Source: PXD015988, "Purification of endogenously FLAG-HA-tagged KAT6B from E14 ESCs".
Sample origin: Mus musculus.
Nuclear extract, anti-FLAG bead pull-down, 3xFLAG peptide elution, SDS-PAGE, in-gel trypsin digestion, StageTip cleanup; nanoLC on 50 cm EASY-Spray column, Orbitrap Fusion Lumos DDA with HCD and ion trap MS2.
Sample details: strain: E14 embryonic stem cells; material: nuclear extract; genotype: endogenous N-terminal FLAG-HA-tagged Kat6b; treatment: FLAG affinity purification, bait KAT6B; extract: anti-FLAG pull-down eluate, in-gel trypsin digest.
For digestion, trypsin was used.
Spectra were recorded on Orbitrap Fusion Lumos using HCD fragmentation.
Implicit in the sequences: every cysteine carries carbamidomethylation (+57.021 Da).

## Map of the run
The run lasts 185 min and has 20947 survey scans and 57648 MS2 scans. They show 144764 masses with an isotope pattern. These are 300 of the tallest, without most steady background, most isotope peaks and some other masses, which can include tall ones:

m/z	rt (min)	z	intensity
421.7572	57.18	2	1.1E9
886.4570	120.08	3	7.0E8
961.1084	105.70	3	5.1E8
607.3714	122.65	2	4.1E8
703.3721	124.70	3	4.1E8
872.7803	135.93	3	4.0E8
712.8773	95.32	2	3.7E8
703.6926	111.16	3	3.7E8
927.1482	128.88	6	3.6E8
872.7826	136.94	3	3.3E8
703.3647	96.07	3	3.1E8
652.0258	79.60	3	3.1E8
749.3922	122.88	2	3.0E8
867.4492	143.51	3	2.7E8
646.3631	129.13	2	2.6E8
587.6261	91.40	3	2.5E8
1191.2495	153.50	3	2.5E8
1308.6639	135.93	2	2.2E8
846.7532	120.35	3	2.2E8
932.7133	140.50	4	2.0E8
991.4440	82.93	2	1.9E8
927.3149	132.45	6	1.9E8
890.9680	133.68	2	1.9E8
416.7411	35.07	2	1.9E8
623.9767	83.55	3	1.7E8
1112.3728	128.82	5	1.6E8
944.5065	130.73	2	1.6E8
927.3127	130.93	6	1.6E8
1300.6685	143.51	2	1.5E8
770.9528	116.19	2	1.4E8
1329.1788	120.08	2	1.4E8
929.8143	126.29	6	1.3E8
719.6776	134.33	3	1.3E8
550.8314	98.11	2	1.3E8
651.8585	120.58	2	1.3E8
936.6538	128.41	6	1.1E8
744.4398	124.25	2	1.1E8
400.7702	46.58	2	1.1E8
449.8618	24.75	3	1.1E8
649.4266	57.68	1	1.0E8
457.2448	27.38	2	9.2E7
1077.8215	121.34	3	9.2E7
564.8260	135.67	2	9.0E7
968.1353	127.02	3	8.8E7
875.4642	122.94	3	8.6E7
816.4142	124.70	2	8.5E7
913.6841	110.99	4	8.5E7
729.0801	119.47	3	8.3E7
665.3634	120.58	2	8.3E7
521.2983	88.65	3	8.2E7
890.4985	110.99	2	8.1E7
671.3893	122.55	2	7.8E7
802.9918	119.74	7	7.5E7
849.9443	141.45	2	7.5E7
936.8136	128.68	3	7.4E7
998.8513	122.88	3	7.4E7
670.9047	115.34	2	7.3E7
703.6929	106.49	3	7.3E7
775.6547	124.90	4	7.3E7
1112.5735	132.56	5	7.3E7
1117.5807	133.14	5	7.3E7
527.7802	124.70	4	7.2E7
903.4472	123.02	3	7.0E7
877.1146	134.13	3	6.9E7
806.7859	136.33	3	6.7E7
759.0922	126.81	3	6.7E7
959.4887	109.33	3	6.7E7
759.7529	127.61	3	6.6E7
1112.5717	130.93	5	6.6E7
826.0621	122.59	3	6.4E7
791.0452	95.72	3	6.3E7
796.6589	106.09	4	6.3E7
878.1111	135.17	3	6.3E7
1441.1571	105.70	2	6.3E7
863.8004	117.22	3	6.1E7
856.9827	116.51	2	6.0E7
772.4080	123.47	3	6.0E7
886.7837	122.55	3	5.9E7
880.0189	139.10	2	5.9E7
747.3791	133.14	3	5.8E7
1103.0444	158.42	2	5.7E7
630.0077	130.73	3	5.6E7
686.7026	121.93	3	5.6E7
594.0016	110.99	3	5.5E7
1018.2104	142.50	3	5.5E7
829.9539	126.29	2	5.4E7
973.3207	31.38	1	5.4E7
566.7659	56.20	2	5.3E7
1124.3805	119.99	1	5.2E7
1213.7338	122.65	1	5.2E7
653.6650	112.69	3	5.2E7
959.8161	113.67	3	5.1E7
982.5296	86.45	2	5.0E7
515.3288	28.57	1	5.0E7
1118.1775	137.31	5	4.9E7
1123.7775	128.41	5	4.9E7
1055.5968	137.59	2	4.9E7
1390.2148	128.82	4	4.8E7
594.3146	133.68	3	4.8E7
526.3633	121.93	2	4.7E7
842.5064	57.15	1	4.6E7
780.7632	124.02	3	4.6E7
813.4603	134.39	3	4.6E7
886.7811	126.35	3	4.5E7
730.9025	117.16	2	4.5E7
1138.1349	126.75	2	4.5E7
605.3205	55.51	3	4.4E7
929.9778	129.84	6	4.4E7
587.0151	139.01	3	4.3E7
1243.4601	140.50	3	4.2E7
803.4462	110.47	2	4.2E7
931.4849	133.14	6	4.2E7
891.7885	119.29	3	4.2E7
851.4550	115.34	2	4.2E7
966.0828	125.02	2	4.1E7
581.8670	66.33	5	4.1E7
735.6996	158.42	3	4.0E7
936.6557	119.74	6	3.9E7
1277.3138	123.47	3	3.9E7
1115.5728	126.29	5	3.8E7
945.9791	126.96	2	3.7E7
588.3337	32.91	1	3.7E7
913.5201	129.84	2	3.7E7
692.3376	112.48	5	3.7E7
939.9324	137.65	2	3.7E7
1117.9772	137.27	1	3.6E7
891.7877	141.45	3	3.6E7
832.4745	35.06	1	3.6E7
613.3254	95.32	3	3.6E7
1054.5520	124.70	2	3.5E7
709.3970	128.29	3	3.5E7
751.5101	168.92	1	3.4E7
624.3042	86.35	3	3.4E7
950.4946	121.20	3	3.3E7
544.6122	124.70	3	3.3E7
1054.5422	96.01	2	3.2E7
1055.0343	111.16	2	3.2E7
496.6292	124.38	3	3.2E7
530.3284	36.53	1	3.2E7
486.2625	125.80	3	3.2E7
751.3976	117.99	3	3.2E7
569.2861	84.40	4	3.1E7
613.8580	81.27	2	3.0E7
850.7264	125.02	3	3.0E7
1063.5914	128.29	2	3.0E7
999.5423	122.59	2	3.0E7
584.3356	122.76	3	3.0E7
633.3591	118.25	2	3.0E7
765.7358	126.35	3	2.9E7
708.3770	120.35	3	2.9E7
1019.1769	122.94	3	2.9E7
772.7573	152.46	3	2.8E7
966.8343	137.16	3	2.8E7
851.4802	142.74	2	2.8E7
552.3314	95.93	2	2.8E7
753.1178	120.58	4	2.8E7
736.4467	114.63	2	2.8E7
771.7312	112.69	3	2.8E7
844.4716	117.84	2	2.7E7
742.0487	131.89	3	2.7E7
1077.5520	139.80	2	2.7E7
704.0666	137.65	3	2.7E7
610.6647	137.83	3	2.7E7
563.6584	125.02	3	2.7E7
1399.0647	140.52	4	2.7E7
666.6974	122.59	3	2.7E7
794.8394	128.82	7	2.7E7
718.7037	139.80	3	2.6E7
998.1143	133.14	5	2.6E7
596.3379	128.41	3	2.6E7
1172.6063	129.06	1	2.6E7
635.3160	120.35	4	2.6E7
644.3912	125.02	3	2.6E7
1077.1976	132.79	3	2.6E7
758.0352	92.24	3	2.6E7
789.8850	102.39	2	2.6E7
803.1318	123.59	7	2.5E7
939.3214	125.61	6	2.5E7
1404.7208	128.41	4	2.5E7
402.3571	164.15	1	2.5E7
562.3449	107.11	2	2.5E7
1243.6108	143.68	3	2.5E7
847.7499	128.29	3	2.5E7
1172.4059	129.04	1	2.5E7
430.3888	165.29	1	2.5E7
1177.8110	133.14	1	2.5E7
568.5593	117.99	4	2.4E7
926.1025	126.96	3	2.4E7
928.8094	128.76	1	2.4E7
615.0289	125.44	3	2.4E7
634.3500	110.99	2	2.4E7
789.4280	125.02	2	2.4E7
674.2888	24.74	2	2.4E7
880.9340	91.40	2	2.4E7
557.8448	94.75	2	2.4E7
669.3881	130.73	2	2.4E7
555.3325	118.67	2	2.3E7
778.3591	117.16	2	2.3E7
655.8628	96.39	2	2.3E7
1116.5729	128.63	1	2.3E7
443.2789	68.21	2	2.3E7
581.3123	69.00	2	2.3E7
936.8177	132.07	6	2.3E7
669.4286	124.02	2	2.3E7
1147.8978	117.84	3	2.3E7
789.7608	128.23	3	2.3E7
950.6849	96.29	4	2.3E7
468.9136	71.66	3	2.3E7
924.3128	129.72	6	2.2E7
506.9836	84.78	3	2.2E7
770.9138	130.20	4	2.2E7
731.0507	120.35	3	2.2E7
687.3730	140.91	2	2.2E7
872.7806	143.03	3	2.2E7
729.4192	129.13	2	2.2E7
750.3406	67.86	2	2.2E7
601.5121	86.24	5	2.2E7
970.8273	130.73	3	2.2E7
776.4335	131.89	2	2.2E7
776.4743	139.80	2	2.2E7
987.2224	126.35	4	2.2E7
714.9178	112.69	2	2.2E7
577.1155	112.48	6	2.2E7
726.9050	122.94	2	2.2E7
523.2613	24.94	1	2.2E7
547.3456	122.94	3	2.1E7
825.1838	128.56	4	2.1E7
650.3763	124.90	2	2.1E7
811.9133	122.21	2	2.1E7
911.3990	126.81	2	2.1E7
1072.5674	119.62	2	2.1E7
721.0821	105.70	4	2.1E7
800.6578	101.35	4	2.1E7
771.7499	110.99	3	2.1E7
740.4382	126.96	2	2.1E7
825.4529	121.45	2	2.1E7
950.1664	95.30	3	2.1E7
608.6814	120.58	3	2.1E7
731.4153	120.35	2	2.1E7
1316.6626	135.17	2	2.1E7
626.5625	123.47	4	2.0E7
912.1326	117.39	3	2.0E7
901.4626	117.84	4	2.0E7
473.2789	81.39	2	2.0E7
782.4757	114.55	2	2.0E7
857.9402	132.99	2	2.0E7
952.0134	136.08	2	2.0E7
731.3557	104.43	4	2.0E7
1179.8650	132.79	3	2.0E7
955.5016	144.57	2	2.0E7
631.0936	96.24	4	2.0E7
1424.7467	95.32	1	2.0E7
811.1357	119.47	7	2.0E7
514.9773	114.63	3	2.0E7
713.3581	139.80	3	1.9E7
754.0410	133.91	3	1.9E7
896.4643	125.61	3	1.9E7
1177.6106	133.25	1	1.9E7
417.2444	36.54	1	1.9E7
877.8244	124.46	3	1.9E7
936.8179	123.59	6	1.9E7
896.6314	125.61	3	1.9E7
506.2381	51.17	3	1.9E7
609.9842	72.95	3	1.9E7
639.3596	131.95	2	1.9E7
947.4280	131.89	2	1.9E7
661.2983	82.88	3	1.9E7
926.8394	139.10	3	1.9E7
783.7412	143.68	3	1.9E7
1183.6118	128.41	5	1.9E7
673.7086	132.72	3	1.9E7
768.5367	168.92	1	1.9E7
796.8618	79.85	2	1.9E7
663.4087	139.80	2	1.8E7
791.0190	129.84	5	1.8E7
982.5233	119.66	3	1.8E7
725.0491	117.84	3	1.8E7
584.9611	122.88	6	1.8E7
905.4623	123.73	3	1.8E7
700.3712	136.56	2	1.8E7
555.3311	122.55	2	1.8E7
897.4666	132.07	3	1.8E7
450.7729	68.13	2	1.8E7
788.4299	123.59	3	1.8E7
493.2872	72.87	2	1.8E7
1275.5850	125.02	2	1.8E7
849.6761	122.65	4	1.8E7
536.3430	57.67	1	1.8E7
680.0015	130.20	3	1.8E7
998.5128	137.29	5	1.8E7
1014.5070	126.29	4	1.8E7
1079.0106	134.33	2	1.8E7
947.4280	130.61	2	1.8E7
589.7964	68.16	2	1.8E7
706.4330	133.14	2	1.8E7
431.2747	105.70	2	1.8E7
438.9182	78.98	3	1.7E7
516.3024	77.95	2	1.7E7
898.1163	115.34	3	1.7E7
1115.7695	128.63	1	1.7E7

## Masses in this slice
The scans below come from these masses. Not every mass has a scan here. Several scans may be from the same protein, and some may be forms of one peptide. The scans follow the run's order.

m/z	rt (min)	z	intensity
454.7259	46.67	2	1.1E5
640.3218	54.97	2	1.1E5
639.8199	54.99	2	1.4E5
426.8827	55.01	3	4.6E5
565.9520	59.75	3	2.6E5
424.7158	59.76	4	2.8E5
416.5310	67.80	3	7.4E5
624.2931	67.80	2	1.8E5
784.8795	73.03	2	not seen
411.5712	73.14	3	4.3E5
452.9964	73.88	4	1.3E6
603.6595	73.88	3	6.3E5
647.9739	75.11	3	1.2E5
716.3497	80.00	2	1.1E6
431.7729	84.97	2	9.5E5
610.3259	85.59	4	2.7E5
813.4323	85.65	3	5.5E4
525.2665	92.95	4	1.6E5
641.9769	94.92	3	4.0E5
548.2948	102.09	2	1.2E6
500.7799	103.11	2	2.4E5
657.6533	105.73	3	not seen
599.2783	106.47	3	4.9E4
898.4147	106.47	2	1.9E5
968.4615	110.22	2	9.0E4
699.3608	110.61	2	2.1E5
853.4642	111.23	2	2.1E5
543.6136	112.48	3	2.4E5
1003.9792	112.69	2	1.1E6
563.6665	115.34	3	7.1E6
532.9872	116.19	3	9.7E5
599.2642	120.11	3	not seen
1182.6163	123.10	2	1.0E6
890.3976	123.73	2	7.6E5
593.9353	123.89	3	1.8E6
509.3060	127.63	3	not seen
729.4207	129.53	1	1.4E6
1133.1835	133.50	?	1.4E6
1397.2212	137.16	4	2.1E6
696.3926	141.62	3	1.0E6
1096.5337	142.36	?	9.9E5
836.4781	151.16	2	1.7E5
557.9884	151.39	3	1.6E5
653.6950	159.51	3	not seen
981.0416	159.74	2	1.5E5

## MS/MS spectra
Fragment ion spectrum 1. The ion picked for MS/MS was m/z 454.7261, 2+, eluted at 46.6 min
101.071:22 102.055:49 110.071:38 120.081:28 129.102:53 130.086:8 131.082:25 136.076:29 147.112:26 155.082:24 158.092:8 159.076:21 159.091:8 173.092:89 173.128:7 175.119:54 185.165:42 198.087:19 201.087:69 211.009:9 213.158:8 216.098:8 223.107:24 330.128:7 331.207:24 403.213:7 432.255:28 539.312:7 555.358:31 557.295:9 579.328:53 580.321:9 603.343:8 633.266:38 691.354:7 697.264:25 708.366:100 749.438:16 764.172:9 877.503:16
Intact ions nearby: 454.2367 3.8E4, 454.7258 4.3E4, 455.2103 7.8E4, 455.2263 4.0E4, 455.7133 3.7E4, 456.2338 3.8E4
Putative peptide: AEEFTGVR (prob. 99%)
Protein: Nucleolar pre-ribosomal-associated protein 1 (Urb1, Q571H0)
Peak labels: 102.055 = Imm-E, 120.081 = Imm-F, 158.092 = y1-NH3, 173.092 = a2, 175.119 = y1, 201.087 = b2, 330.128 = b3, 331.207 = y3, 432.255 = y4, 579.328 = y5, 708.366 = y6
Probably mixed in: ASGASLQGHPAVLR/3 at m/z 455.25, with 159.076 = b2, 216.098 = b3, 555.358 = y5, 749.438 = y7, 877.503 = y8

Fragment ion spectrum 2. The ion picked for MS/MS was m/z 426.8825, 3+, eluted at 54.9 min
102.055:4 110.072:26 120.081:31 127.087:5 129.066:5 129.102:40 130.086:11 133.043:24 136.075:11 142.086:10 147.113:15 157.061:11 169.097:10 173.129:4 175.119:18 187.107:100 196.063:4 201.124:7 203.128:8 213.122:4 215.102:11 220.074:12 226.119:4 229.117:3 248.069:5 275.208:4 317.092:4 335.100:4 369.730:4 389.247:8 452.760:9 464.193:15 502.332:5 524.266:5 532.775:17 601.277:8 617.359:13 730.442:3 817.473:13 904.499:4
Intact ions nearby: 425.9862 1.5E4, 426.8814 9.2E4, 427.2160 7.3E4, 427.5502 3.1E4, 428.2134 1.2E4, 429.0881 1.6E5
Putative peptide: DVCSSLDLNKK (prob. 99%)
Protein: Nucleolar pre-ribosomal-associated protein 1 (Urb1, Q571H0)
Peak labels: 129.102 = y1-H2O, 130.086 = y1-NH3, 133.043 = Imm-C(cam), 147.113 = y1, 173.129 = int SL-CO, 187.107 = a2, 201.124 = int SL, 215.102 = b2, 220.074 = int CS-CO, 229.117 = int LD, 248.069 = int CS, 275.208 = y2, 317.092 = int CSS-H2O, 335.100 = int CSS, 389.247 = y3, 452.760 = y8²⁺, 502.332 = y4, 524.266 = y9-NH3²⁺, 532.775 = y9²⁺, 617.359 = y5, 730.442 = y6, 817.473 = y7, 904.499 = y8

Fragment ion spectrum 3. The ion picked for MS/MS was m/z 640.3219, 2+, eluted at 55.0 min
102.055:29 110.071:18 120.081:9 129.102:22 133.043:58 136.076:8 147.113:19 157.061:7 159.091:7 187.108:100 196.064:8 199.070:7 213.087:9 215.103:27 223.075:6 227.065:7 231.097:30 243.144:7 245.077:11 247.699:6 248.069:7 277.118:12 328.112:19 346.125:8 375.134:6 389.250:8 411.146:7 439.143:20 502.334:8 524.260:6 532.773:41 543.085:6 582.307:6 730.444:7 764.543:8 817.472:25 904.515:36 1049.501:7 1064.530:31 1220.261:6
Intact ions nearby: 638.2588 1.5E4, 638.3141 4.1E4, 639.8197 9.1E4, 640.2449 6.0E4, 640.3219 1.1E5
Putative peptide: DVCSSLDLNKK isolated at M+1 (prob. 99%)
Protein: Nucleolar pre-ribosomal-associated protein 1 (Urb1, Q571H0)
Peak labels: 129.102 = y1-H2O, 133.043 = Imm-C(cam), 147.113 = y1, 187.108 = a2, 215.103 = b2, 243.144 = int NK, 248.069 = int CS, 375.134 = b3, 389.250 = y3, 502.334 = y4, 524.260 = y9-NH3²⁺, 532.773 = y9²⁺, 582.307 = y10²⁺, 730.444 = y6, 817.472 = y7, 904.515 = y8, 1064.530 = y9

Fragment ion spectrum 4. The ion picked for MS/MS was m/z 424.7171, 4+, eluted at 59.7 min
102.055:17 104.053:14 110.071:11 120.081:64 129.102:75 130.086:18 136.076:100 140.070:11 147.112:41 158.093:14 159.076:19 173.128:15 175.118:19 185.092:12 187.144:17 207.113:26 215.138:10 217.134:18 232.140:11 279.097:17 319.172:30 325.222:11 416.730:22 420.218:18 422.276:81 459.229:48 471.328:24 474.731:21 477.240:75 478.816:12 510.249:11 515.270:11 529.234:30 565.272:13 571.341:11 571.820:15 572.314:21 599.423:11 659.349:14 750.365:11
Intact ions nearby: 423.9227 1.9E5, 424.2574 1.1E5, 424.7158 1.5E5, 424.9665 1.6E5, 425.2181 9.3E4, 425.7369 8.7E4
Putative peptide: KHGISFYDASLGTSGR (prob. 90%)
Protein: Nucleolar pre-ribosomal-associated protein 1 (Urb1, Q571H0)
Peak labels: 110.071 = Imm-H, 120.081 = Imm-F, 136.076 = Imm-Y, 158.093 = y1-NH3, 159.076 = int AS, 175.118 = y1, 232.140 = y2, 279.097 = int YD, 319.172 = y3, 420.218 = y4, 459.229 = y5-H2O, 474.731 = b8²⁺, 477.240 = y5, 510.249 = b9²⁺, 572.314 = y6-H2O, 659.349 = y7-H2O

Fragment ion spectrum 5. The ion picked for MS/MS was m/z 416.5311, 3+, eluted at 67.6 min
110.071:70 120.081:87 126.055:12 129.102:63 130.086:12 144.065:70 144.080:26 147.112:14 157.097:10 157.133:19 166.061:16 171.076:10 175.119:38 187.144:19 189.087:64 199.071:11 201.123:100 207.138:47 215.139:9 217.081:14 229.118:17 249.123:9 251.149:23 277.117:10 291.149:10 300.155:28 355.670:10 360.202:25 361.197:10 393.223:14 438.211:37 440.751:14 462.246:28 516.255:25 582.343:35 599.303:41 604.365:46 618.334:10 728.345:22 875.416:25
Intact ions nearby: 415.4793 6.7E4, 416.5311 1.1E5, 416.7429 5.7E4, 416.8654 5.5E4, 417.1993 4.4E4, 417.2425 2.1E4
Putative peptide: DTGVFEHTWR (prob. 99%)
Protein: Nucleolar pre-ribosomal-associated protein 1 (Urb1, Q571H0)
Peak labels: 110.071 = Imm-H, 120.081 = Imm-F, 129.102 = int GV-CO, 157.097 = int GV, 175.119 = y1, 189.087 = a2, 199.071 = b2-H2O, 217.081 = b2, 249.123 = int FE-CO, 277.117 = int FE, 291.149 = y4-H2O²⁺, 300.155 = y4²⁺, 355.670 = y5-H2O²⁺, 361.197 = y2, 438.211 = y6²⁺, 462.246 = y3, 516.255 = y8²⁺, 599.303 = y4, 728.345 = y5, 875.416 = y6

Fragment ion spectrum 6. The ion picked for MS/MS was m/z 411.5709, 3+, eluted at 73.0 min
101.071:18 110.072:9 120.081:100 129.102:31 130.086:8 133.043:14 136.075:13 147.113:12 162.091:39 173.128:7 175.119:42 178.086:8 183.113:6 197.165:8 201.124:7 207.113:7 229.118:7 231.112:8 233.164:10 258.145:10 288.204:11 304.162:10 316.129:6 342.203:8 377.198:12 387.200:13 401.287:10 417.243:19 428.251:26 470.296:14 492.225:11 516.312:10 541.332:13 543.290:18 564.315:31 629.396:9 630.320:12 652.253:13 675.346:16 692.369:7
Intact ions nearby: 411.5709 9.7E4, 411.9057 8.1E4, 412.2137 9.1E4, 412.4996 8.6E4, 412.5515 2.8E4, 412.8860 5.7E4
Putative peptide: KEAVIQFLER (prob. 99%)
Protein: Nucleolar pre-ribosomal-associated protein 1 (Urb1, Q571H0)
Peak labels: 101.071 = Imm-Q, 120.081 = Imm-F, 175.119 = y1, 258.145 = b2, 304.162 = y2, 417.243 = y3, 428.251 = b4, 541.332 = b5, 564.315 = y4, 675.346 = y5-NH3, 692.369 = y5

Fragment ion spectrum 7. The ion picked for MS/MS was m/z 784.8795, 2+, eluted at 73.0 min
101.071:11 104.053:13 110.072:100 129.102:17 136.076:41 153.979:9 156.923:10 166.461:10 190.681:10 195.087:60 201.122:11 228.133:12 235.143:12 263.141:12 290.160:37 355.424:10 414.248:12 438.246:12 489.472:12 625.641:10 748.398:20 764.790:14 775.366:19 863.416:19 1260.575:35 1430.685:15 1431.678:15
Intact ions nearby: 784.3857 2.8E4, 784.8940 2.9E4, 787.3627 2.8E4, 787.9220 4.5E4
Putative peptide: HGISFYDASLGTSGR isolated at M+1 (prob. 90%)
Protein: Nucleolar pre-ribosomal-associated protein 1 (Urb1, Q571H0)
Peak labels: 110.072 = Imm-H, 136.076 = Imm-Y, 195.087 = b2, 201.122 = int IS, 290.160 = b3-H2O, 748.398 = y8, 775.366 = parent-H2O²⁺, 863.416 = y9, 1260.575 = y12, 1430.685 = y14, 1431.678 = y14 13C

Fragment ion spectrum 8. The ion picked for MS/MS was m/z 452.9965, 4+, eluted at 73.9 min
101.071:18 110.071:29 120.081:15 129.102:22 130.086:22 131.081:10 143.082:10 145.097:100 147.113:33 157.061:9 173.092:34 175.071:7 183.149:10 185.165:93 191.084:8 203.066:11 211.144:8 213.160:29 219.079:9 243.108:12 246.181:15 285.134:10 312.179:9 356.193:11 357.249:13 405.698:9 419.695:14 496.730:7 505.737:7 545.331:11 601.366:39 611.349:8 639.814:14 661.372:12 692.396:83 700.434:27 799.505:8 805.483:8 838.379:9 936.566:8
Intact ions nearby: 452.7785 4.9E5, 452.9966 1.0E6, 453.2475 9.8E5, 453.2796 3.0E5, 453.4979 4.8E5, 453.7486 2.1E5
Putative peptide: TASDLTHFHVVGANIVK (prob. 99%)
Protein: Nucleolar pre-ribosomal-associated protein 1 (Urb1, Q571H0)
Peak labels: 110.071 = Imm-H, 120.081 = Imm-F, 129.102 = y1-H2O, 130.086 = y1-NH3, 145.097 = a2, 147.113 = y1, 173.092 = b2, 175.071 = int SD-CO, 203.066 = int SD, 243.108 = int GAN, 246.181 = y2, 285.134 = int HF, 356.193 = int GANI, 496.730 = b9-H2O²⁺, 505.737 = b9²⁺, 601.366 = y6, 661.372 = y12²⁺, 700.434 = y7, 799.505 = y8, 936.566 = y9
Probably mixed in: VIFTSPIK/2 at m/z 452.78, with 213.160 = b2, 357.249 = y3, 545.331 = y5, 692.396 = y6, 805.483 = y7

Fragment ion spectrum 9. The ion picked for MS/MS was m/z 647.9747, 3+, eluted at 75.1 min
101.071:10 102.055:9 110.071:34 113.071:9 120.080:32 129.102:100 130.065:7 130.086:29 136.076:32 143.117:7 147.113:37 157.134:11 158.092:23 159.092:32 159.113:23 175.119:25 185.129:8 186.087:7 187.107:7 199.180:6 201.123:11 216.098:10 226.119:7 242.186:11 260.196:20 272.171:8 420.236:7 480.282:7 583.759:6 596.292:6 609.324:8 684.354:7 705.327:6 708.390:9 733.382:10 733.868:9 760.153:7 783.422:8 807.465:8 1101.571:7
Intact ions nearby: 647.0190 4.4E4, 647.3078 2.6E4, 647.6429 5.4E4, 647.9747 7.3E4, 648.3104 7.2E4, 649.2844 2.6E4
Putative peptide: KLPQEDM[Oxidation]CDVVEGYIK isolated at M+2 (prob. 85%); or something unlisted (prob. 15%)
Protein: Nucleolar pre-ribosomal-associated protein 1 (Urb1, Q571H0)
Peak labels: 101.071 = Imm-Q, 102.055 = Imm-E, 129.102 = y1-H2O, 130.086 = y1-NH3, 136.076 = Imm-Y, 147.113 = y1, 242.186 = b2, 260.196 = y2, 480.282 = y4, 609.324 = y5, 708.390 = y6, 807.465 = y7

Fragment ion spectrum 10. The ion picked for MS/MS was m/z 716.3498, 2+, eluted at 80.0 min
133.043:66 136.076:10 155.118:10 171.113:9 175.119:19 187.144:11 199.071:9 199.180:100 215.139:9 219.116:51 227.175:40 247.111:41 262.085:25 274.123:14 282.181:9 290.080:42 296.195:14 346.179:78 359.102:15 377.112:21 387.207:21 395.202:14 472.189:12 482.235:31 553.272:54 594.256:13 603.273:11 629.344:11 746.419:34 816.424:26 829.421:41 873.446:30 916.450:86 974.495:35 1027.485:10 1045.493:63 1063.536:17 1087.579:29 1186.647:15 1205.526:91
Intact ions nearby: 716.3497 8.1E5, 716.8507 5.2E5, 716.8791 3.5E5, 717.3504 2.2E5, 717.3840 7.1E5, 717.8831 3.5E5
Putative peptide: LLCESLYASGYR (prob. 99%)
Protein: Nucleolar pre-ribosomal-associated protein 1 (Urb1, Q571H0)
Peak labels: 133.043 = Imm-C(cam), 136.076 = Imm-Y, 175.119 = y1, 199.180 = a2, 227.175 = b2, 262.085 = int CE-CO, 274.123 = int LC, 290.080 = int CE, 359.102 = int CES-H2O, 377.112 = int CES, 387.207 = b3, 395.202 = y3, 482.235 = y4, 553.272 = y5, 594.256 = y10-H2O²⁺, 829.421 = y7, 916.450 = y8, 1027.485 = y9-H2O, 1045.493 = y9, 1205.526 = y10
Probably mixed in: M[Oxidation]VVITGPPEAQFK/2 at m/z 716.88, with 247.111 = b2, 346.179 = b3, 816.424 = y7, 873.446 = y8, 974.495 = y9, 1087.579 = y10, 1186.647 = y11

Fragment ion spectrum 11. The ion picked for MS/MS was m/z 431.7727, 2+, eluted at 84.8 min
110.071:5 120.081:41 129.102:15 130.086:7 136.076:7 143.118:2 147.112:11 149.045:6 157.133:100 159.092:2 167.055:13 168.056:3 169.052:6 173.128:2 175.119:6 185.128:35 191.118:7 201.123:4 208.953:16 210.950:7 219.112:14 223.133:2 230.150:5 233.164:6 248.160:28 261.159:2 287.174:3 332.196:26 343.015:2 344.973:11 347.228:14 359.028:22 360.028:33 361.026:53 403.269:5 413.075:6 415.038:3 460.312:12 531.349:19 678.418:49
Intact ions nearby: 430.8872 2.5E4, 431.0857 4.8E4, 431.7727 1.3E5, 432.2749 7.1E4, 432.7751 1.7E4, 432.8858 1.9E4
Putative peptide: ALFALVTK (prob. 99%)
Protein: Nucleolar pre-ribosomal-associated protein 1 (Urb1, Q571H0)
Peak labels: 120.081 = Imm-F, 129.102 = y1-H2O, 130.086 = y1-NH3, 147.112 = y1, 157.133 = a2, 173.128 = int VT-CO, 185.128 = b2, 191.118 = int FA-CO, 201.123 = int VT, 219.112 = int FA, 230.150 = y2-H2O, 233.164 = int LF-CO, 248.160 = y2, 261.159 = int LF, 332.196 = b3, 347.228 = y3, 460.312 = y4, 531.349 = y5, 678.418 = y6

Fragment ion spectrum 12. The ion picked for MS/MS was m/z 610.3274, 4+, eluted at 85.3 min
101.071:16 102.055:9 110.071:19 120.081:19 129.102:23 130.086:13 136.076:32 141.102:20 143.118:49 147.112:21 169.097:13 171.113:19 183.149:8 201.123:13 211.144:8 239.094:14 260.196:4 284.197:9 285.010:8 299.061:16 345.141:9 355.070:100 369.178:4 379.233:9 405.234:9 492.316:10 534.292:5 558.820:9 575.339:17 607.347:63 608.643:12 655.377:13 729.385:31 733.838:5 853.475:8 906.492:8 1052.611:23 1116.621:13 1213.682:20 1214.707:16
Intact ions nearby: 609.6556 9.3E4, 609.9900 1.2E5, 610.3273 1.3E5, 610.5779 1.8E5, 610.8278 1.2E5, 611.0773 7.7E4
Putative peptide: GIISEQGPSQEVPPILQHHMLK (prob. 90%)
Protein: Nucleolar pre-ribosomal-associated protein 1 (Urb1, Q571H0)
Peak labels: 101.071 = Imm-Q, 102.055 = Imm-E, 110.071 = Imm-H, 129.102 = y1-H2O, 130.086 = y1-NH3, 143.118 = a2, 147.112 = y1, 171.113 = b2, 260.196 = y2, 284.197 = b3, 345.141 = int SEQ, 405.234 = y10³⁺, 558.820 = y9²⁺, 607.347 = y10²⁺, 906.492 = y7, 1213.682 = y10

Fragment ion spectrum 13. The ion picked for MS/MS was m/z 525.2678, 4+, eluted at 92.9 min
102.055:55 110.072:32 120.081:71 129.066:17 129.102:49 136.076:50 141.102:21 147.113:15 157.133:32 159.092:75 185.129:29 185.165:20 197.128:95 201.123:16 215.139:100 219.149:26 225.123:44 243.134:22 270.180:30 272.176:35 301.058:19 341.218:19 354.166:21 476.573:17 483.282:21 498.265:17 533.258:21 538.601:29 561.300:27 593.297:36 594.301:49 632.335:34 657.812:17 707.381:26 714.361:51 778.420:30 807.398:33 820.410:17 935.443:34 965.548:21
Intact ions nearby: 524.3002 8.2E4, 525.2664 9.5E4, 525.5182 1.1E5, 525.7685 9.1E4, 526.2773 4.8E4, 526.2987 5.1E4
Putative peptide: ELELWLEHLDSTAEERK (prob. 99%)
Protein: Nucleolar pre-ribosomal-associated protein 1 (Urb1, Q571H0)
Peak labels: 102.055 = a1, 110.072 = Imm-H, 129.102 = y1-H2O, 147.113 = y1, 159.092 = Imm-W, 215.139 = a2, 225.123 = b2-H2O, 243.134 = b2, 354.166 = b3-H2O, 476.573 = y12³⁺, 538.601 = y13³⁺, 561.300 = y4, 593.297 = y10²⁺, 632.335 = y5, 657.812 = y11²⁺, 714.361 = y12²⁺, 807.398 = y13²⁺, 820.410 = y7, 935.443 = y8

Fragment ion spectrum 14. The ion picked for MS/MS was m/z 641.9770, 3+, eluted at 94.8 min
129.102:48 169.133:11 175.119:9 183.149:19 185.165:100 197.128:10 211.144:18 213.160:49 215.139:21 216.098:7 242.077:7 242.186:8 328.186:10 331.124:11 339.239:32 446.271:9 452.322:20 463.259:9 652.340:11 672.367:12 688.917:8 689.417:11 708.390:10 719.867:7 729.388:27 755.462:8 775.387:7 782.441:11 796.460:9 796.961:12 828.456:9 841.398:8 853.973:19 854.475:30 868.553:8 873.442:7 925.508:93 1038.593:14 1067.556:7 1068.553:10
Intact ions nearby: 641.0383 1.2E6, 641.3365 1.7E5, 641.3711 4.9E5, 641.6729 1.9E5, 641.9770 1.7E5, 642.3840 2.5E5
Putative peptide: KLPQEDMCDVVEGYIK (prob. 60%); or something unlisted (prob. 40%)
Protein: Nucleolar pre-ribosomal-associated protein 1 (Urb1, Q571H0), if the peptide is right
Peak labels: 129.102 = y1-H2O, 242.186 = b2, 339.239 = b3, 463.259 = y4-NH3, 708.390 = y6

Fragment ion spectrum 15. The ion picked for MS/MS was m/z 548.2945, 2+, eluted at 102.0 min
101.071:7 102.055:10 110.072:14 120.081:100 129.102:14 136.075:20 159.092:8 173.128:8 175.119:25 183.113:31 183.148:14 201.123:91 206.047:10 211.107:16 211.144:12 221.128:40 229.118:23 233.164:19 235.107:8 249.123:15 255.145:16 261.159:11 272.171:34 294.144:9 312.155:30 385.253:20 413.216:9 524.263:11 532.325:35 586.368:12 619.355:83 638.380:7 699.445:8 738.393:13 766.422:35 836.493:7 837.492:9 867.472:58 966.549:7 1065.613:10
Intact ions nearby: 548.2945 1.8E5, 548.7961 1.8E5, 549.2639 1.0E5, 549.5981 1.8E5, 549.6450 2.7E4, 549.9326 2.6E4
Putative peptide: EVTFSFLPR (prob. 99%)
Protein: Nucleolar pre-ribosomal-associated protein 1 (Urb1, Q571H0)
Peak labels: 102.055 = a1, 120.081 = Imm-F, 175.119 = y1, 183.148 = int LP-CO, 201.123 = a2, 211.107 = b2-H2O, 211.144 = int LP, 221.128 = int TF-CO, 229.118 = b2, 233.164 = int FL-CO, 235.107 = int FS, 249.123 = int TF, 255.145 = y2-NH3, 261.159 = int FL, 272.171 = y2, 312.155 = b3-H2O, 385.253 = y3, 532.325 = y4, 619.355 = y5, 766.422 = y6, 867.472 = y7

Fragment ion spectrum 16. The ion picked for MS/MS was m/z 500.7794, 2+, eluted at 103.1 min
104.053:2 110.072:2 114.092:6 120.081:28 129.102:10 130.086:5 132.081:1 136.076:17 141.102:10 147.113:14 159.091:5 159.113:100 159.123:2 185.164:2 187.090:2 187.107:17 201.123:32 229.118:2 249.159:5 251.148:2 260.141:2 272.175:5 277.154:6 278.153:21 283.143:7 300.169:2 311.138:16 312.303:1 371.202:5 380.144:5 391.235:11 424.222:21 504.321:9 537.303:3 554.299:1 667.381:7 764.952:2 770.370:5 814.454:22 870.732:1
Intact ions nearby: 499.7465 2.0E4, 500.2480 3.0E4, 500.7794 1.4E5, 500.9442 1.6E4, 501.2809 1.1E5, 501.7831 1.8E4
Putative peptide: SVFYLLMK (prob. 99%)
Protein: Nucleolar pre-ribosomal-associated protein 1 (Urb1, Q571H0)
Peak labels: 104.053 = Imm-M, 120.081 = Imm-F, 129.102 = y1-H2O, 130.086 = y1-NH3, 136.076 = Imm-Y, 147.113 = y1, 159.113 = a2, 187.107 = b2, 249.159 = int YL-CO, 260.141 = y2-H2O, 277.154 = int YL, 278.153 = y2, 283.143 = int FY-CO, 311.138 = int FY, 391.235 = y3, 424.222 = int FYL, 504.321 = y4, 537.303 = int FYLL, 667.381 = y5, 814.454 = y6

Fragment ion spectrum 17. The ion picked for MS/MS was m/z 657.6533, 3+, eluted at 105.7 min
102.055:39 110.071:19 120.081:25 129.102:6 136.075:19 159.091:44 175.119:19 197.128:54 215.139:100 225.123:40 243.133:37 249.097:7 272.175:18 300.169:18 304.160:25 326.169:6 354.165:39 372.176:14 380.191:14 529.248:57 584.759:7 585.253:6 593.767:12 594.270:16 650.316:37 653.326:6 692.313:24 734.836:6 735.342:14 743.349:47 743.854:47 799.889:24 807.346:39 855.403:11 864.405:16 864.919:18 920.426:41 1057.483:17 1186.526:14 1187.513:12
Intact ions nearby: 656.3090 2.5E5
Putative peptide: ELELWLEHLDSTAEER isolated at M+1 (prob. 99%)
Protein: Nucleolar pre-ribosomal-associated protein 1 (Urb1, Q571H0)
Peak labels: 102.055 = a1, 110.071 = Imm-H, 159.091 = Imm-W, 175.119 = y1, 215.139 = a2, 225.123 = b2-H2O, 243.133 = b2, 272.175 = int LW-CO, 300.169 = int LW, 304.160 = y2, 354.165 = b3-H2O, 372.176 = b3, 380.191 = int LEH, 529.248 = y9²⁺, 584.759 = y10-H2O²⁺, 585.253 = y10-NH3²⁺, 593.767 = y10²⁺, 594.270 = y10²⁺ 13C, 650.316 = y11²⁺, 653.326 = b5-H2O, 692.313 = y6, 734.836 = y12-NH3²⁺, 735.342 = y12-NH3²⁺ 13C, 743.349 = y12²⁺, 743.854 = y12²⁺ 13C, 799.889 = y13²⁺, 807.346 = y7, 855.403 = y14-H2O²⁺, 864.405 = y14²⁺, 920.426 = y8, 1057.483 = y9, 1186.526 = y10

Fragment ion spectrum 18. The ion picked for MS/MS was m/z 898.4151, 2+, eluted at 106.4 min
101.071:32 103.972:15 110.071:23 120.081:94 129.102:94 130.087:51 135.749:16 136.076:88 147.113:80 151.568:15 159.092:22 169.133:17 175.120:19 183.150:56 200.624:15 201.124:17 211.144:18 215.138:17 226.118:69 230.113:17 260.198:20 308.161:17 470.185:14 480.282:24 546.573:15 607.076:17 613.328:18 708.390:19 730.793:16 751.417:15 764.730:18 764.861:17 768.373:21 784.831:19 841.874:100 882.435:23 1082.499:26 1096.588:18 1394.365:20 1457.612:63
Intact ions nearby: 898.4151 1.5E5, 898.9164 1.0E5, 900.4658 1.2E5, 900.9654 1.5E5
Putative peptide: LPQEDMCDVVEGYIK (prob. 99%)
Protein: Nucleolar pre-ribosomal-associated protein 1 (Urb1, Q571H0)
Peak labels: 101.071 = Imm-Q, 129.102 = y1-H2O, 130.087 = y1-NH3, 136.076 = Imm-Y, 147.113 = y1, 183.150 = a2, 211.144 = b2, 226.118 = int PQ, 260.198 = y2, 470.185 = int PQED, 480.282 = y4, 708.390 = y6, 784.831 = y13-NH3²⁺, 841.874 = y14²⁺, 1457.612 = y12

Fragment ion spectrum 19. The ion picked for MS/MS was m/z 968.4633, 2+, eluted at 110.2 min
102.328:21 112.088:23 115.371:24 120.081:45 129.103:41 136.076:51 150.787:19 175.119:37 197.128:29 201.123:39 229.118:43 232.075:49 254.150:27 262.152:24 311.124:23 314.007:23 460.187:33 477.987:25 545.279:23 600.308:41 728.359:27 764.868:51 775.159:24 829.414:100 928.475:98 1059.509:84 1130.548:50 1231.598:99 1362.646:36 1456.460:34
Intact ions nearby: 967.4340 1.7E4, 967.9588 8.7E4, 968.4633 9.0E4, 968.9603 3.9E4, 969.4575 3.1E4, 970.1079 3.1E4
Putative peptide: ACLDLMTAMVTQGPEAAR isolated at M+1 (prob. 99%)
Protein: Nucleolar pre-ribosomal-associated protein 1 (Urb1, Q571H0)
Peak labels: 112.088 = Imm-R-NH3, 175.119 = y1, 201.123 = int VT, 229.118 = int LD, 232.075 = b2, 460.187 = b4, 600.308 = y6, 728.359 = y7, 829.414 = y8, 928.475 = y9, 1059.509 = y10, 1130.548 = y11, 1231.598 = y12, 1362.646 = y13

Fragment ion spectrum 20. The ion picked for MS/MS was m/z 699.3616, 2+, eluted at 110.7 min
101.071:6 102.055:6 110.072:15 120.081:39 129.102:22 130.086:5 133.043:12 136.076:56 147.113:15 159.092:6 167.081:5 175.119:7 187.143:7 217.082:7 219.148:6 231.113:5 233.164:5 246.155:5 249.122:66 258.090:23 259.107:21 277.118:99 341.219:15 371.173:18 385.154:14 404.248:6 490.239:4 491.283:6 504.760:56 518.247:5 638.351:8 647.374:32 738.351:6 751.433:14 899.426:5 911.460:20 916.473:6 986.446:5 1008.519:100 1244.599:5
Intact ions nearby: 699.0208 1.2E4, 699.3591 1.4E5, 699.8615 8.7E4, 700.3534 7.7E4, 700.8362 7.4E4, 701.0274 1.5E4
Putative peptide: EFIPCIFSSGIK (prob. 99%)
Protein: Nucleolar pre-ribosomal-associated protein 1 (Urb1, Q571H0)
Peak labels: 102.055 = a1, 120.081 = Imm-F, 129.102 = y1-H2O, 130.086 = y1-NH3, 133.043 = Imm-C(cam), 147.113 = y1, 249.122 = a2, 258.090 = int PC, 259.107 = b2-H2O, 277.118 = b2, 371.173 = int IPC, 404.248 = y4, 491.283 = y5, 504.760 = y9²⁺, 638.351 = y6, 751.433 = y7, 911.460 = y8, 1008.519 = y9

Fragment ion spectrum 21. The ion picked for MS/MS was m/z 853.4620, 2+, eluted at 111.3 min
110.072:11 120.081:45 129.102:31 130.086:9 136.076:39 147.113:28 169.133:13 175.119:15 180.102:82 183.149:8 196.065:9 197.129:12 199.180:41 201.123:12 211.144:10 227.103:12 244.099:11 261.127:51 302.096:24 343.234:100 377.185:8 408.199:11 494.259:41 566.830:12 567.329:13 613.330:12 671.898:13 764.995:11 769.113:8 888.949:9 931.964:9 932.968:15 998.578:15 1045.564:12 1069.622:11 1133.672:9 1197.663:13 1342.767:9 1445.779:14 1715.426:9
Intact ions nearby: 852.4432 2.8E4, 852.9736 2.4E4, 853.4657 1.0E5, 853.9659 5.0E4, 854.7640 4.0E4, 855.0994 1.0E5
Putative peptide: IM[Oxidation]FTQALNLDSIPVK (prob. 99%)
Protein: Nucleolar pre-ribosomal-associated protein 1 (Urb1, Q571H0)
Peak labels: 120.081 = Imm-F, 129.102 = y1-H2O, 130.086 = y1-NH3, 147.113 = y1, 197.129 = b2-CH4SO, 261.127 = b2, 343.234 = y3, 408.199 = b3, 998.578 = y9, 1069.622 = y10, 1197.663 = y11, 1445.779 = y13

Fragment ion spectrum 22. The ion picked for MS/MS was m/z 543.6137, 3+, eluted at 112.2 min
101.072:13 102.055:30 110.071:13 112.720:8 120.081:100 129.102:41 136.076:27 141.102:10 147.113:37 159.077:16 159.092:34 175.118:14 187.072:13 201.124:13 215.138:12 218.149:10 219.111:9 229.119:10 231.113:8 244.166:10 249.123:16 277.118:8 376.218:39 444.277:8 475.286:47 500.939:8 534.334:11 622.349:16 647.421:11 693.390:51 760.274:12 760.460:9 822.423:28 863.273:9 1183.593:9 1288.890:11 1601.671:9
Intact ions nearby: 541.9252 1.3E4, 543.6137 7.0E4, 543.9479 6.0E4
Putative peptide: DAQGPGPALEAFVSAAK (prob. 99%)
Protein: Nucleolar pre-ribosomal-associated protein 1 (Urb1, Q571H0)
Peak labels: 101.072 = Imm-Q, 102.055 = Imm-E, 120.081 = Imm-F, 129.102 = y1-H2O, 147.113 = y1, 159.077 = a2, 187.072 = b2, 201.124 = y2-NH3, 218.149 = y2, 219.111 = int AF, 376.218 = y4, 475.286 = y5, 622.349 = y6, 693.390 = y7, 822.423 = y8

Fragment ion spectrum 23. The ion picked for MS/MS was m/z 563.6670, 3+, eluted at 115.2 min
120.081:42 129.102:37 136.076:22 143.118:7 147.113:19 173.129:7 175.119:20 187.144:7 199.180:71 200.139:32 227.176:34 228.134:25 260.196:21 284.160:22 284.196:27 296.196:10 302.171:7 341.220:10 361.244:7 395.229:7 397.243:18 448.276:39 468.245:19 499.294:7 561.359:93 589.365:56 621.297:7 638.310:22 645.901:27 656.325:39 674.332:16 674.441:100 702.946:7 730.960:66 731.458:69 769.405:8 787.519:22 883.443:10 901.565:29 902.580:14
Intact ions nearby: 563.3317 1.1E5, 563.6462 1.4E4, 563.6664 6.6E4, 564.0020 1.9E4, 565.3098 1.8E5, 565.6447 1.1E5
Putative peptide: EDKISTINILLSTLK isolated at M+1 (prob. 99%)
Protein: Nucleolar pre-ribosomal-associated protein 1 (Urb1, Q571H0)
Peak labels: 129.102 = y1-H2O, 147.113 = y1, 260.196 = y2, 284.160 = int IST-H2O, 302.171 = int IST, 341.220 = int INI, 361.244 = y3, 448.276 = y4, 468.245 = b4-H2O, 561.359 = y5, 656.325 = b6-H2O, 674.332 = b6, 674.441 = y6, 769.405 = b7-H2O, 883.443 = b8-H2O, 901.565 = y8

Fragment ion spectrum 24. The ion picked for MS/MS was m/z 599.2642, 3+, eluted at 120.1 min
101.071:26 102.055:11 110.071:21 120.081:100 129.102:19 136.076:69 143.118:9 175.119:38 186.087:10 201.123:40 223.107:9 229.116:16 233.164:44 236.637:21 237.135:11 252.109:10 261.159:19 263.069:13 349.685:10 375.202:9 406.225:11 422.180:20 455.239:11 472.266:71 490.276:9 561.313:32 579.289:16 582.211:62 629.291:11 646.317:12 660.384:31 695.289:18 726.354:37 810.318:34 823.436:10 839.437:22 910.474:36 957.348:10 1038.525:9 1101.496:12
Putative peptide: DLVHNFLM[Oxidation]DLCCSR (prob. 90%)
Protein: Nucleolar pre-ribosomal-associated protein 1 (Urb1, Q571H0)
Peak labels: 110.071 = Imm-H, 120.081 = Imm-F, 175.119 = y1, 201.123 = a2, 229.116 = b2, 233.164 = int FL-CO, 237.135 = int VH, 252.109 = int HN, 261.159 = int FL, 263.069 = int M[Oxidation]D, 375.202 = int NFL, 422.180 = y3, 579.289 = b5, 582.211 = y4, 695.289 = y5, 726.354 = b6, 810.318 = y6, 839.437 = b7, 957.348 = y7, 1101.496 = b9

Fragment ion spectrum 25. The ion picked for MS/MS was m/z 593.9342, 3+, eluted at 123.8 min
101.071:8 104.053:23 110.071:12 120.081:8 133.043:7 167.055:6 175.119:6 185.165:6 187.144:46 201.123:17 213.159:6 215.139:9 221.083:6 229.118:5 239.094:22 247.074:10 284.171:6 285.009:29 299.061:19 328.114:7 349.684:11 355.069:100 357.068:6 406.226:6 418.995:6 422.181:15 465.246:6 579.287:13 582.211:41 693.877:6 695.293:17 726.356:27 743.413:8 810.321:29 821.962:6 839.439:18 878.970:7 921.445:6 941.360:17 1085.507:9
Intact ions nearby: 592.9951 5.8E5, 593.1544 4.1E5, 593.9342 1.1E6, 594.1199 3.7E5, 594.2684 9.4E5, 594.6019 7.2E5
Against scan 24, the neutral mass is about 15.99 Da lighter. The peaks in common include scan 24's b5, b6, b7, y1, y3, y4, y5 and y6. Moved by the same mass: that scan's b9 to 1085.507, y7 to 941.360.
Putative peptide: DLVHNFLMDLCCSR (prob. 99%)
Protein: Nucleolar pre-ribosomal-associated protein 1 (Urb1, Q571H0)
Peak labels: 104.053 = Imm-M, 110.071 = Imm-H, 120.081 = Imm-F, 133.043 = Imm-C(cam), 175.119 = y1, 185.165 = int LV-CO, 201.123 = a2, 213.159 = int LV, 229.118 = b2, 247.074 = int MD, 422.181 = y3, 465.246 = b4, 579.287 = b5, 582.211 = y4, 695.293 = y5, 726.356 = b6, 810.321 = y6, 839.439 = b7, 941.360 = y7, 1085.507 = b9

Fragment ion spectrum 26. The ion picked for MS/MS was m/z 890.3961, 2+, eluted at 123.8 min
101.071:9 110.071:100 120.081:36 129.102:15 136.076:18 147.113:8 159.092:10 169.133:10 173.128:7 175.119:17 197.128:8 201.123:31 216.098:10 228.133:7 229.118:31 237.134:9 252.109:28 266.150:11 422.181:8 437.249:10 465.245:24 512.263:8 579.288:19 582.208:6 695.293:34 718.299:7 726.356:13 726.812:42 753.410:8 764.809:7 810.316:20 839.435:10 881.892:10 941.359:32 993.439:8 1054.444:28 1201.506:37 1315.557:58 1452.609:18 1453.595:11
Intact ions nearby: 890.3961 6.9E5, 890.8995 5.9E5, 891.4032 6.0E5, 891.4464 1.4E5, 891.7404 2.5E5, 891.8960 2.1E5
The same neutral mass as scan 25, at another charge and at about the same time. Shared peaks include scan 25's b6, b7, y1, y3, y4, y5, y6 and y7.
Putative peptide: DLVHNFLMDLCCSR (prob. 90%)
Protein: Nucleolar pre-ribosomal-associated protein 1 (Urb1, Q571H0)
Peak labels: 110.071 = Imm-H, 120.081 = Imm-F, 175.119 = y1, 201.123 = a2, 229.118 = b2, 237.134 = int VH, 252.109 = int HN, 422.181 = y3, 437.249 = a4, 465.245 = b4, 512.263 = int HNFL, 579.288 = b5, 582.208 = y4, 695.293 = y5, 718.299 = y11-NH3²⁺, 726.356 = b6, 726.812 = y11²⁺, 810.316 = y6, 839.435 = b7, 881.892 = parent-NH3²⁺, 941.359 = y7, 1054.444 = y8, 1201.506 = y9, 1315.557 = y10, 1452.609 = y11

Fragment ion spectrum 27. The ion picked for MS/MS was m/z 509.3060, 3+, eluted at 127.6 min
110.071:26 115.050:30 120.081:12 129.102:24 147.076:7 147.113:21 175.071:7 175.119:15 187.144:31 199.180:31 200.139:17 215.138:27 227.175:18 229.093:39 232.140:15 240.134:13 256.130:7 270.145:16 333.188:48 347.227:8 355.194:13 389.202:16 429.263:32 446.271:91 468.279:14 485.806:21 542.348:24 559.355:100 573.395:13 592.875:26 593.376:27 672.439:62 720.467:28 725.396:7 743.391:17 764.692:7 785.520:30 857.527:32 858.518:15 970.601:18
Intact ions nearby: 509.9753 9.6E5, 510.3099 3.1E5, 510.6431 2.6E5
Putative peptide: GGNLTLLHFLLSLK (prob. 99%)
Protein: Nucleolar pre-ribosomal-associated protein 1 (Urb1, Q571H0)
Peak labels: 110.071 = Imm-H, 115.050 = b2, 120.081 = Imm-F, 129.102 = y1-H2O, 147.113 = y1, 229.093 = b3, 347.227 = y3, 429.263 = y7²⁺, 485.806 = y8²⁺, 542.348 = y9²⁺, 573.395 = y5, 592.875 = y10²⁺, 593.376 = y10²⁺ 13C, 720.467 = y6, 857.527 = y7, 970.601 = y8

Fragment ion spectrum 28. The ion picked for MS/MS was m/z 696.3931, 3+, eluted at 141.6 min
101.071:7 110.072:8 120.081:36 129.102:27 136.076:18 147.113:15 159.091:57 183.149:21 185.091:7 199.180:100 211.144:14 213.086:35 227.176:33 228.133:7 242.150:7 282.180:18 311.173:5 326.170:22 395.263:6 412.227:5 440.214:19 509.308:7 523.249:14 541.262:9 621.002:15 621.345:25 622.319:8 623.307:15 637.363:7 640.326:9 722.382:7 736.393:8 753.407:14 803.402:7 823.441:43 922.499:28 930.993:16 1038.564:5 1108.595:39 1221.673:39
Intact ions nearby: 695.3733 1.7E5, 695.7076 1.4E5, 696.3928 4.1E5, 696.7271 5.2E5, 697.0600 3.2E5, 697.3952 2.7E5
Putative peptide: ILPDLNTVIWVWQSFKK (prob. 99%)
Protein: Nucleolar pre-ribosomal-associated protein 1 (Urb1, Q571H0)
Peak labels: 101.071 = Imm-Q, 120.081 = Imm-F, 129.102 = y1-H2O, 147.113 = y1, 159.091 = Imm-W, 183.149 = int LP-CO, 185.091 = int PD-CO, 199.180 = a2, 211.144 = int LP, 213.086 = int PD, 227.176 = b2, 228.133 = int LN, 326.170 = int LPD, 412.227 = y6²⁺, 440.214 = int PDLN, 509.308 = y4, 541.262 = int PDLNT, 621.002 = y15³⁺, 637.363 = y5, 640.326 = int PDLNTV, 823.441 = y6, 922.499 = y7, 930.993 = y15²⁺, 1108.595 = y8, 1221.673 = y9

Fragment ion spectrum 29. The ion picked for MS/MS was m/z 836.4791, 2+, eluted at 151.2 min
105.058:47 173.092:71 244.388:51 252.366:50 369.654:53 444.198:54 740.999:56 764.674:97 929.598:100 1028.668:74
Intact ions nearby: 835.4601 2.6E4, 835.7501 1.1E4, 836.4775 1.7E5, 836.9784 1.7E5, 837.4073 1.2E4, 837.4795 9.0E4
Putative peptide: TAAGDDLVASLVVSILK (prob. 60%); or something unlisted (prob. 40%)
Protein: Nucleolar pre-ribosomal-associated protein 1 (Urb1, Q571H0), if the peptide is right
Peak labels: 173.092 = b2, 929.598 = y9, 1028.668 = y10

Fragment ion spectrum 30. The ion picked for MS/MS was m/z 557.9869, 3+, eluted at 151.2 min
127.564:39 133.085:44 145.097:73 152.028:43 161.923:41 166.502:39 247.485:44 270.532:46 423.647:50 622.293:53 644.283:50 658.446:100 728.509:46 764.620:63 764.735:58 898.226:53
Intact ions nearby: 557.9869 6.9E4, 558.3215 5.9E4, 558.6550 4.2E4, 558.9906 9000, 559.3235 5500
Putative peptide: TAAGDDLVASLVVSILK (prob. 60%); or something unlisted (prob. 40%)
Protein: Nucleolar pre-ribosomal-associated protein 1 (Urb1, Q571H0), if the peptide is right
Peak labels: 145.097 = a2, 644.283 = b7, 658.446 = y6

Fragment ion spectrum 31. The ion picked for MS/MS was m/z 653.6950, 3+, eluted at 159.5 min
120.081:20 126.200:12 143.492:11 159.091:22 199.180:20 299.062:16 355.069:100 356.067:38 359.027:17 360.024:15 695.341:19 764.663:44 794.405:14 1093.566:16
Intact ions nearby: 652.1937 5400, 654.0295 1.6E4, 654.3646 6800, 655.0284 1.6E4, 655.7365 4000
Compared with scan 28, the neutral mass is about 128.09 Da lighter. Shifted by that mass: that scan's y6 to 695.341 (y5 here), y7 to 794.405 (y6 here), y9 to 1093.566 (y8 here).
Putative peptide: ILPDLNTVIWVWQSFK (prob. 60%); or something unlisted (prob. 40%)
Protein: Nucleolar pre-ribosomal-associated protein 1 (Urb1, Q571H0), if the peptide is right
Peak labels: 120.081 = Imm-F, 159.091 = Imm-W, 199.180 = a2, 695.341 = y5, 794.405 = y6, 1093.566 = y8

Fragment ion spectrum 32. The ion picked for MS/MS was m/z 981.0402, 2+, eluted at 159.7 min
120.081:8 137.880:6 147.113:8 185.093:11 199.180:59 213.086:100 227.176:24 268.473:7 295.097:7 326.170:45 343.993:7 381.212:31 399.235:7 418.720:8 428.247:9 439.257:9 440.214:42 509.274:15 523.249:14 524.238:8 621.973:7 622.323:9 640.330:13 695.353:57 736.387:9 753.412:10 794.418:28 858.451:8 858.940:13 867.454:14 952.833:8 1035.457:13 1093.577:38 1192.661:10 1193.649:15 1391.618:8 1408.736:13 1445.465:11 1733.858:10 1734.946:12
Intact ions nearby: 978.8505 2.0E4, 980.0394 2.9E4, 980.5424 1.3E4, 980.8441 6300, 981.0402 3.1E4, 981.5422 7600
Putative peptide: ILPDLN[Deamidated]TVIWVWQSFK isolated at M+1 (prob. 85%); or something unlisted (prob. 15%)
Protein: Nucleolar pre-ribosomal-associated protein 1 (Urb1, Q571H0)
Peak labels: 120.081 = Imm-F, 147.113 = y1, 185.093 = int PD-CO, 199.180 = a2, 213.086 = int PD, 227.176 = b2, 326.170 = int LPD, 381.212 = y3, 439.257 = b4, 509.274 = y4, 695.353 = y5, 794.418 = y6, 858.451 = y14-H2O²⁺, 858.940 = y14-NH3²⁺, 867.454 = y14²⁺, 1093.577 = y8, 1192.661 = y9, 1408.736 = y11, 1733.858 = y14

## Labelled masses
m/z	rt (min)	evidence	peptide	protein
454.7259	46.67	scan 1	AEEFTGVR	Urb1
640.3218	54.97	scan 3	DVCSSLDLNKK isolated at M+1	Urb1
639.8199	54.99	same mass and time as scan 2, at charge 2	DVCSSLDLNKK	Urb1
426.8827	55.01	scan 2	DVCSSLDLNKK	Urb1
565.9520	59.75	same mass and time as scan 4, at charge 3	KHGISFYDASLGTSGR	Urb1
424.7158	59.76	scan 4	KHGISFYDASLGTSGR	Urb1
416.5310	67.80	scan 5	DTGVFEHTWR	Urb1
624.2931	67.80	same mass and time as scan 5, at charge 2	DTGVFEHTWR	Urb1
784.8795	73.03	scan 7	HGISFYDASLGTSGR isolated at M+1	Urb1
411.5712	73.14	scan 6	KEAVIQFLER	Urb1
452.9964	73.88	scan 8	TASDLTHFHVVGANIVK	Urb1
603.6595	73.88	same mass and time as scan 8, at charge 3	TASDLTHFHVVGANIVK	Urb1
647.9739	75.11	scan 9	KLPQEDM[Oxidation]CDVVEGYIK isolated at M+2	Urb1
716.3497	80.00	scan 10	LLCESLYASGYR	Urb1
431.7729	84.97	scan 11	ALFALVTK	Urb1
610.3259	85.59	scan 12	GIISEQGPSQEVPPILQHHMLK	Urb1
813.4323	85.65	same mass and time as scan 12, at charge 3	GIISEQGPSQEVPPILQHHMLK	Urb1
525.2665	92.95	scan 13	ELELWLEHLDSTAEERK	Urb1
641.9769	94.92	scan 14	KLPQEDMCDVVEGYIK (uncertain)	Urb1, if the peptide is right
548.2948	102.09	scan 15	EVTFSFLPR	Urb1
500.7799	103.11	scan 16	SVFYLLMK	Urb1
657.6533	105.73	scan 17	ELELWLEHLDSTAEER isolated at M+1	Urb1
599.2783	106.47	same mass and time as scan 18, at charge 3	LPQEDMCDVVEGYIK	Urb1
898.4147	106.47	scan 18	LPQEDMCDVVEGYIK	Urb1
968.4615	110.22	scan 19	ACLDLMTAMVTQGPEAAR isolated at M+1	Urb1
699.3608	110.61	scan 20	EFIPCIFSSGIK	Urb1
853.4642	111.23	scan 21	IM[Oxidation]FTQALNLDSIPVK	Urb1
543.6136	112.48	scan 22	DAQGPGPALEAFVSAAK	Urb1
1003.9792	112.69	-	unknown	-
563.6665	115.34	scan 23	EDKISTINILLSTLK isolated at M+1	Urb1
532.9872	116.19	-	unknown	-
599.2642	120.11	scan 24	DLVHNFLM[Oxidation]DLCCSR	Urb1
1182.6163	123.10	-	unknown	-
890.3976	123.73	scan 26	DLVHNFLMDLCCSR	Urb1
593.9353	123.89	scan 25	DLVHNFLMDLCCSR	Urb1
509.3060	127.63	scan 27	GGNLTLLHFLLSLK	Urb1
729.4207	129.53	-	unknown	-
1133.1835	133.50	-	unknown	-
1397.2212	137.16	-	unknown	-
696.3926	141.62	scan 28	ILPDLNTVIWVWQSFKK	Urb1
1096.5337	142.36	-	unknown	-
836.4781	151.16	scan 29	TAAGDDLVASLVVSILK (uncertain)	Urb1, if the peptide is right
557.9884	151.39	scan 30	TAAGDDLVASLVVSILK (uncertain)	Urb1, if the peptide is right
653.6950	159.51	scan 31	ILPDLNTVIWVWQSFK (uncertain)	Urb1, if the peptide is right
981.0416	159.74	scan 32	ILPDLN[Deamidated]TVIWVWQSFK isolated at M+1	Urb1

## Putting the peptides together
- Scans 1, 2, 3, 4, 5, 6, 7, 8, 9, 10, 11, 12, 13, 15, 16, 17, 18, 19, 20, 21, 22, 23, 24, 25, 26, 27, 28 and 32: 25 peptides of Nucleolar pre-ribosomal-associated protein 1 (Urb1, Q571H0). These scans cover residues 27-34, 41-73, 109-125, 134-145, 149-185, 222-248, 305-348, 377-385, 438-452, 504-520, 586-607, 636-643 and 667-702 of its 2274 residues. Scans 14, 29, 30 and 31 may belong here too.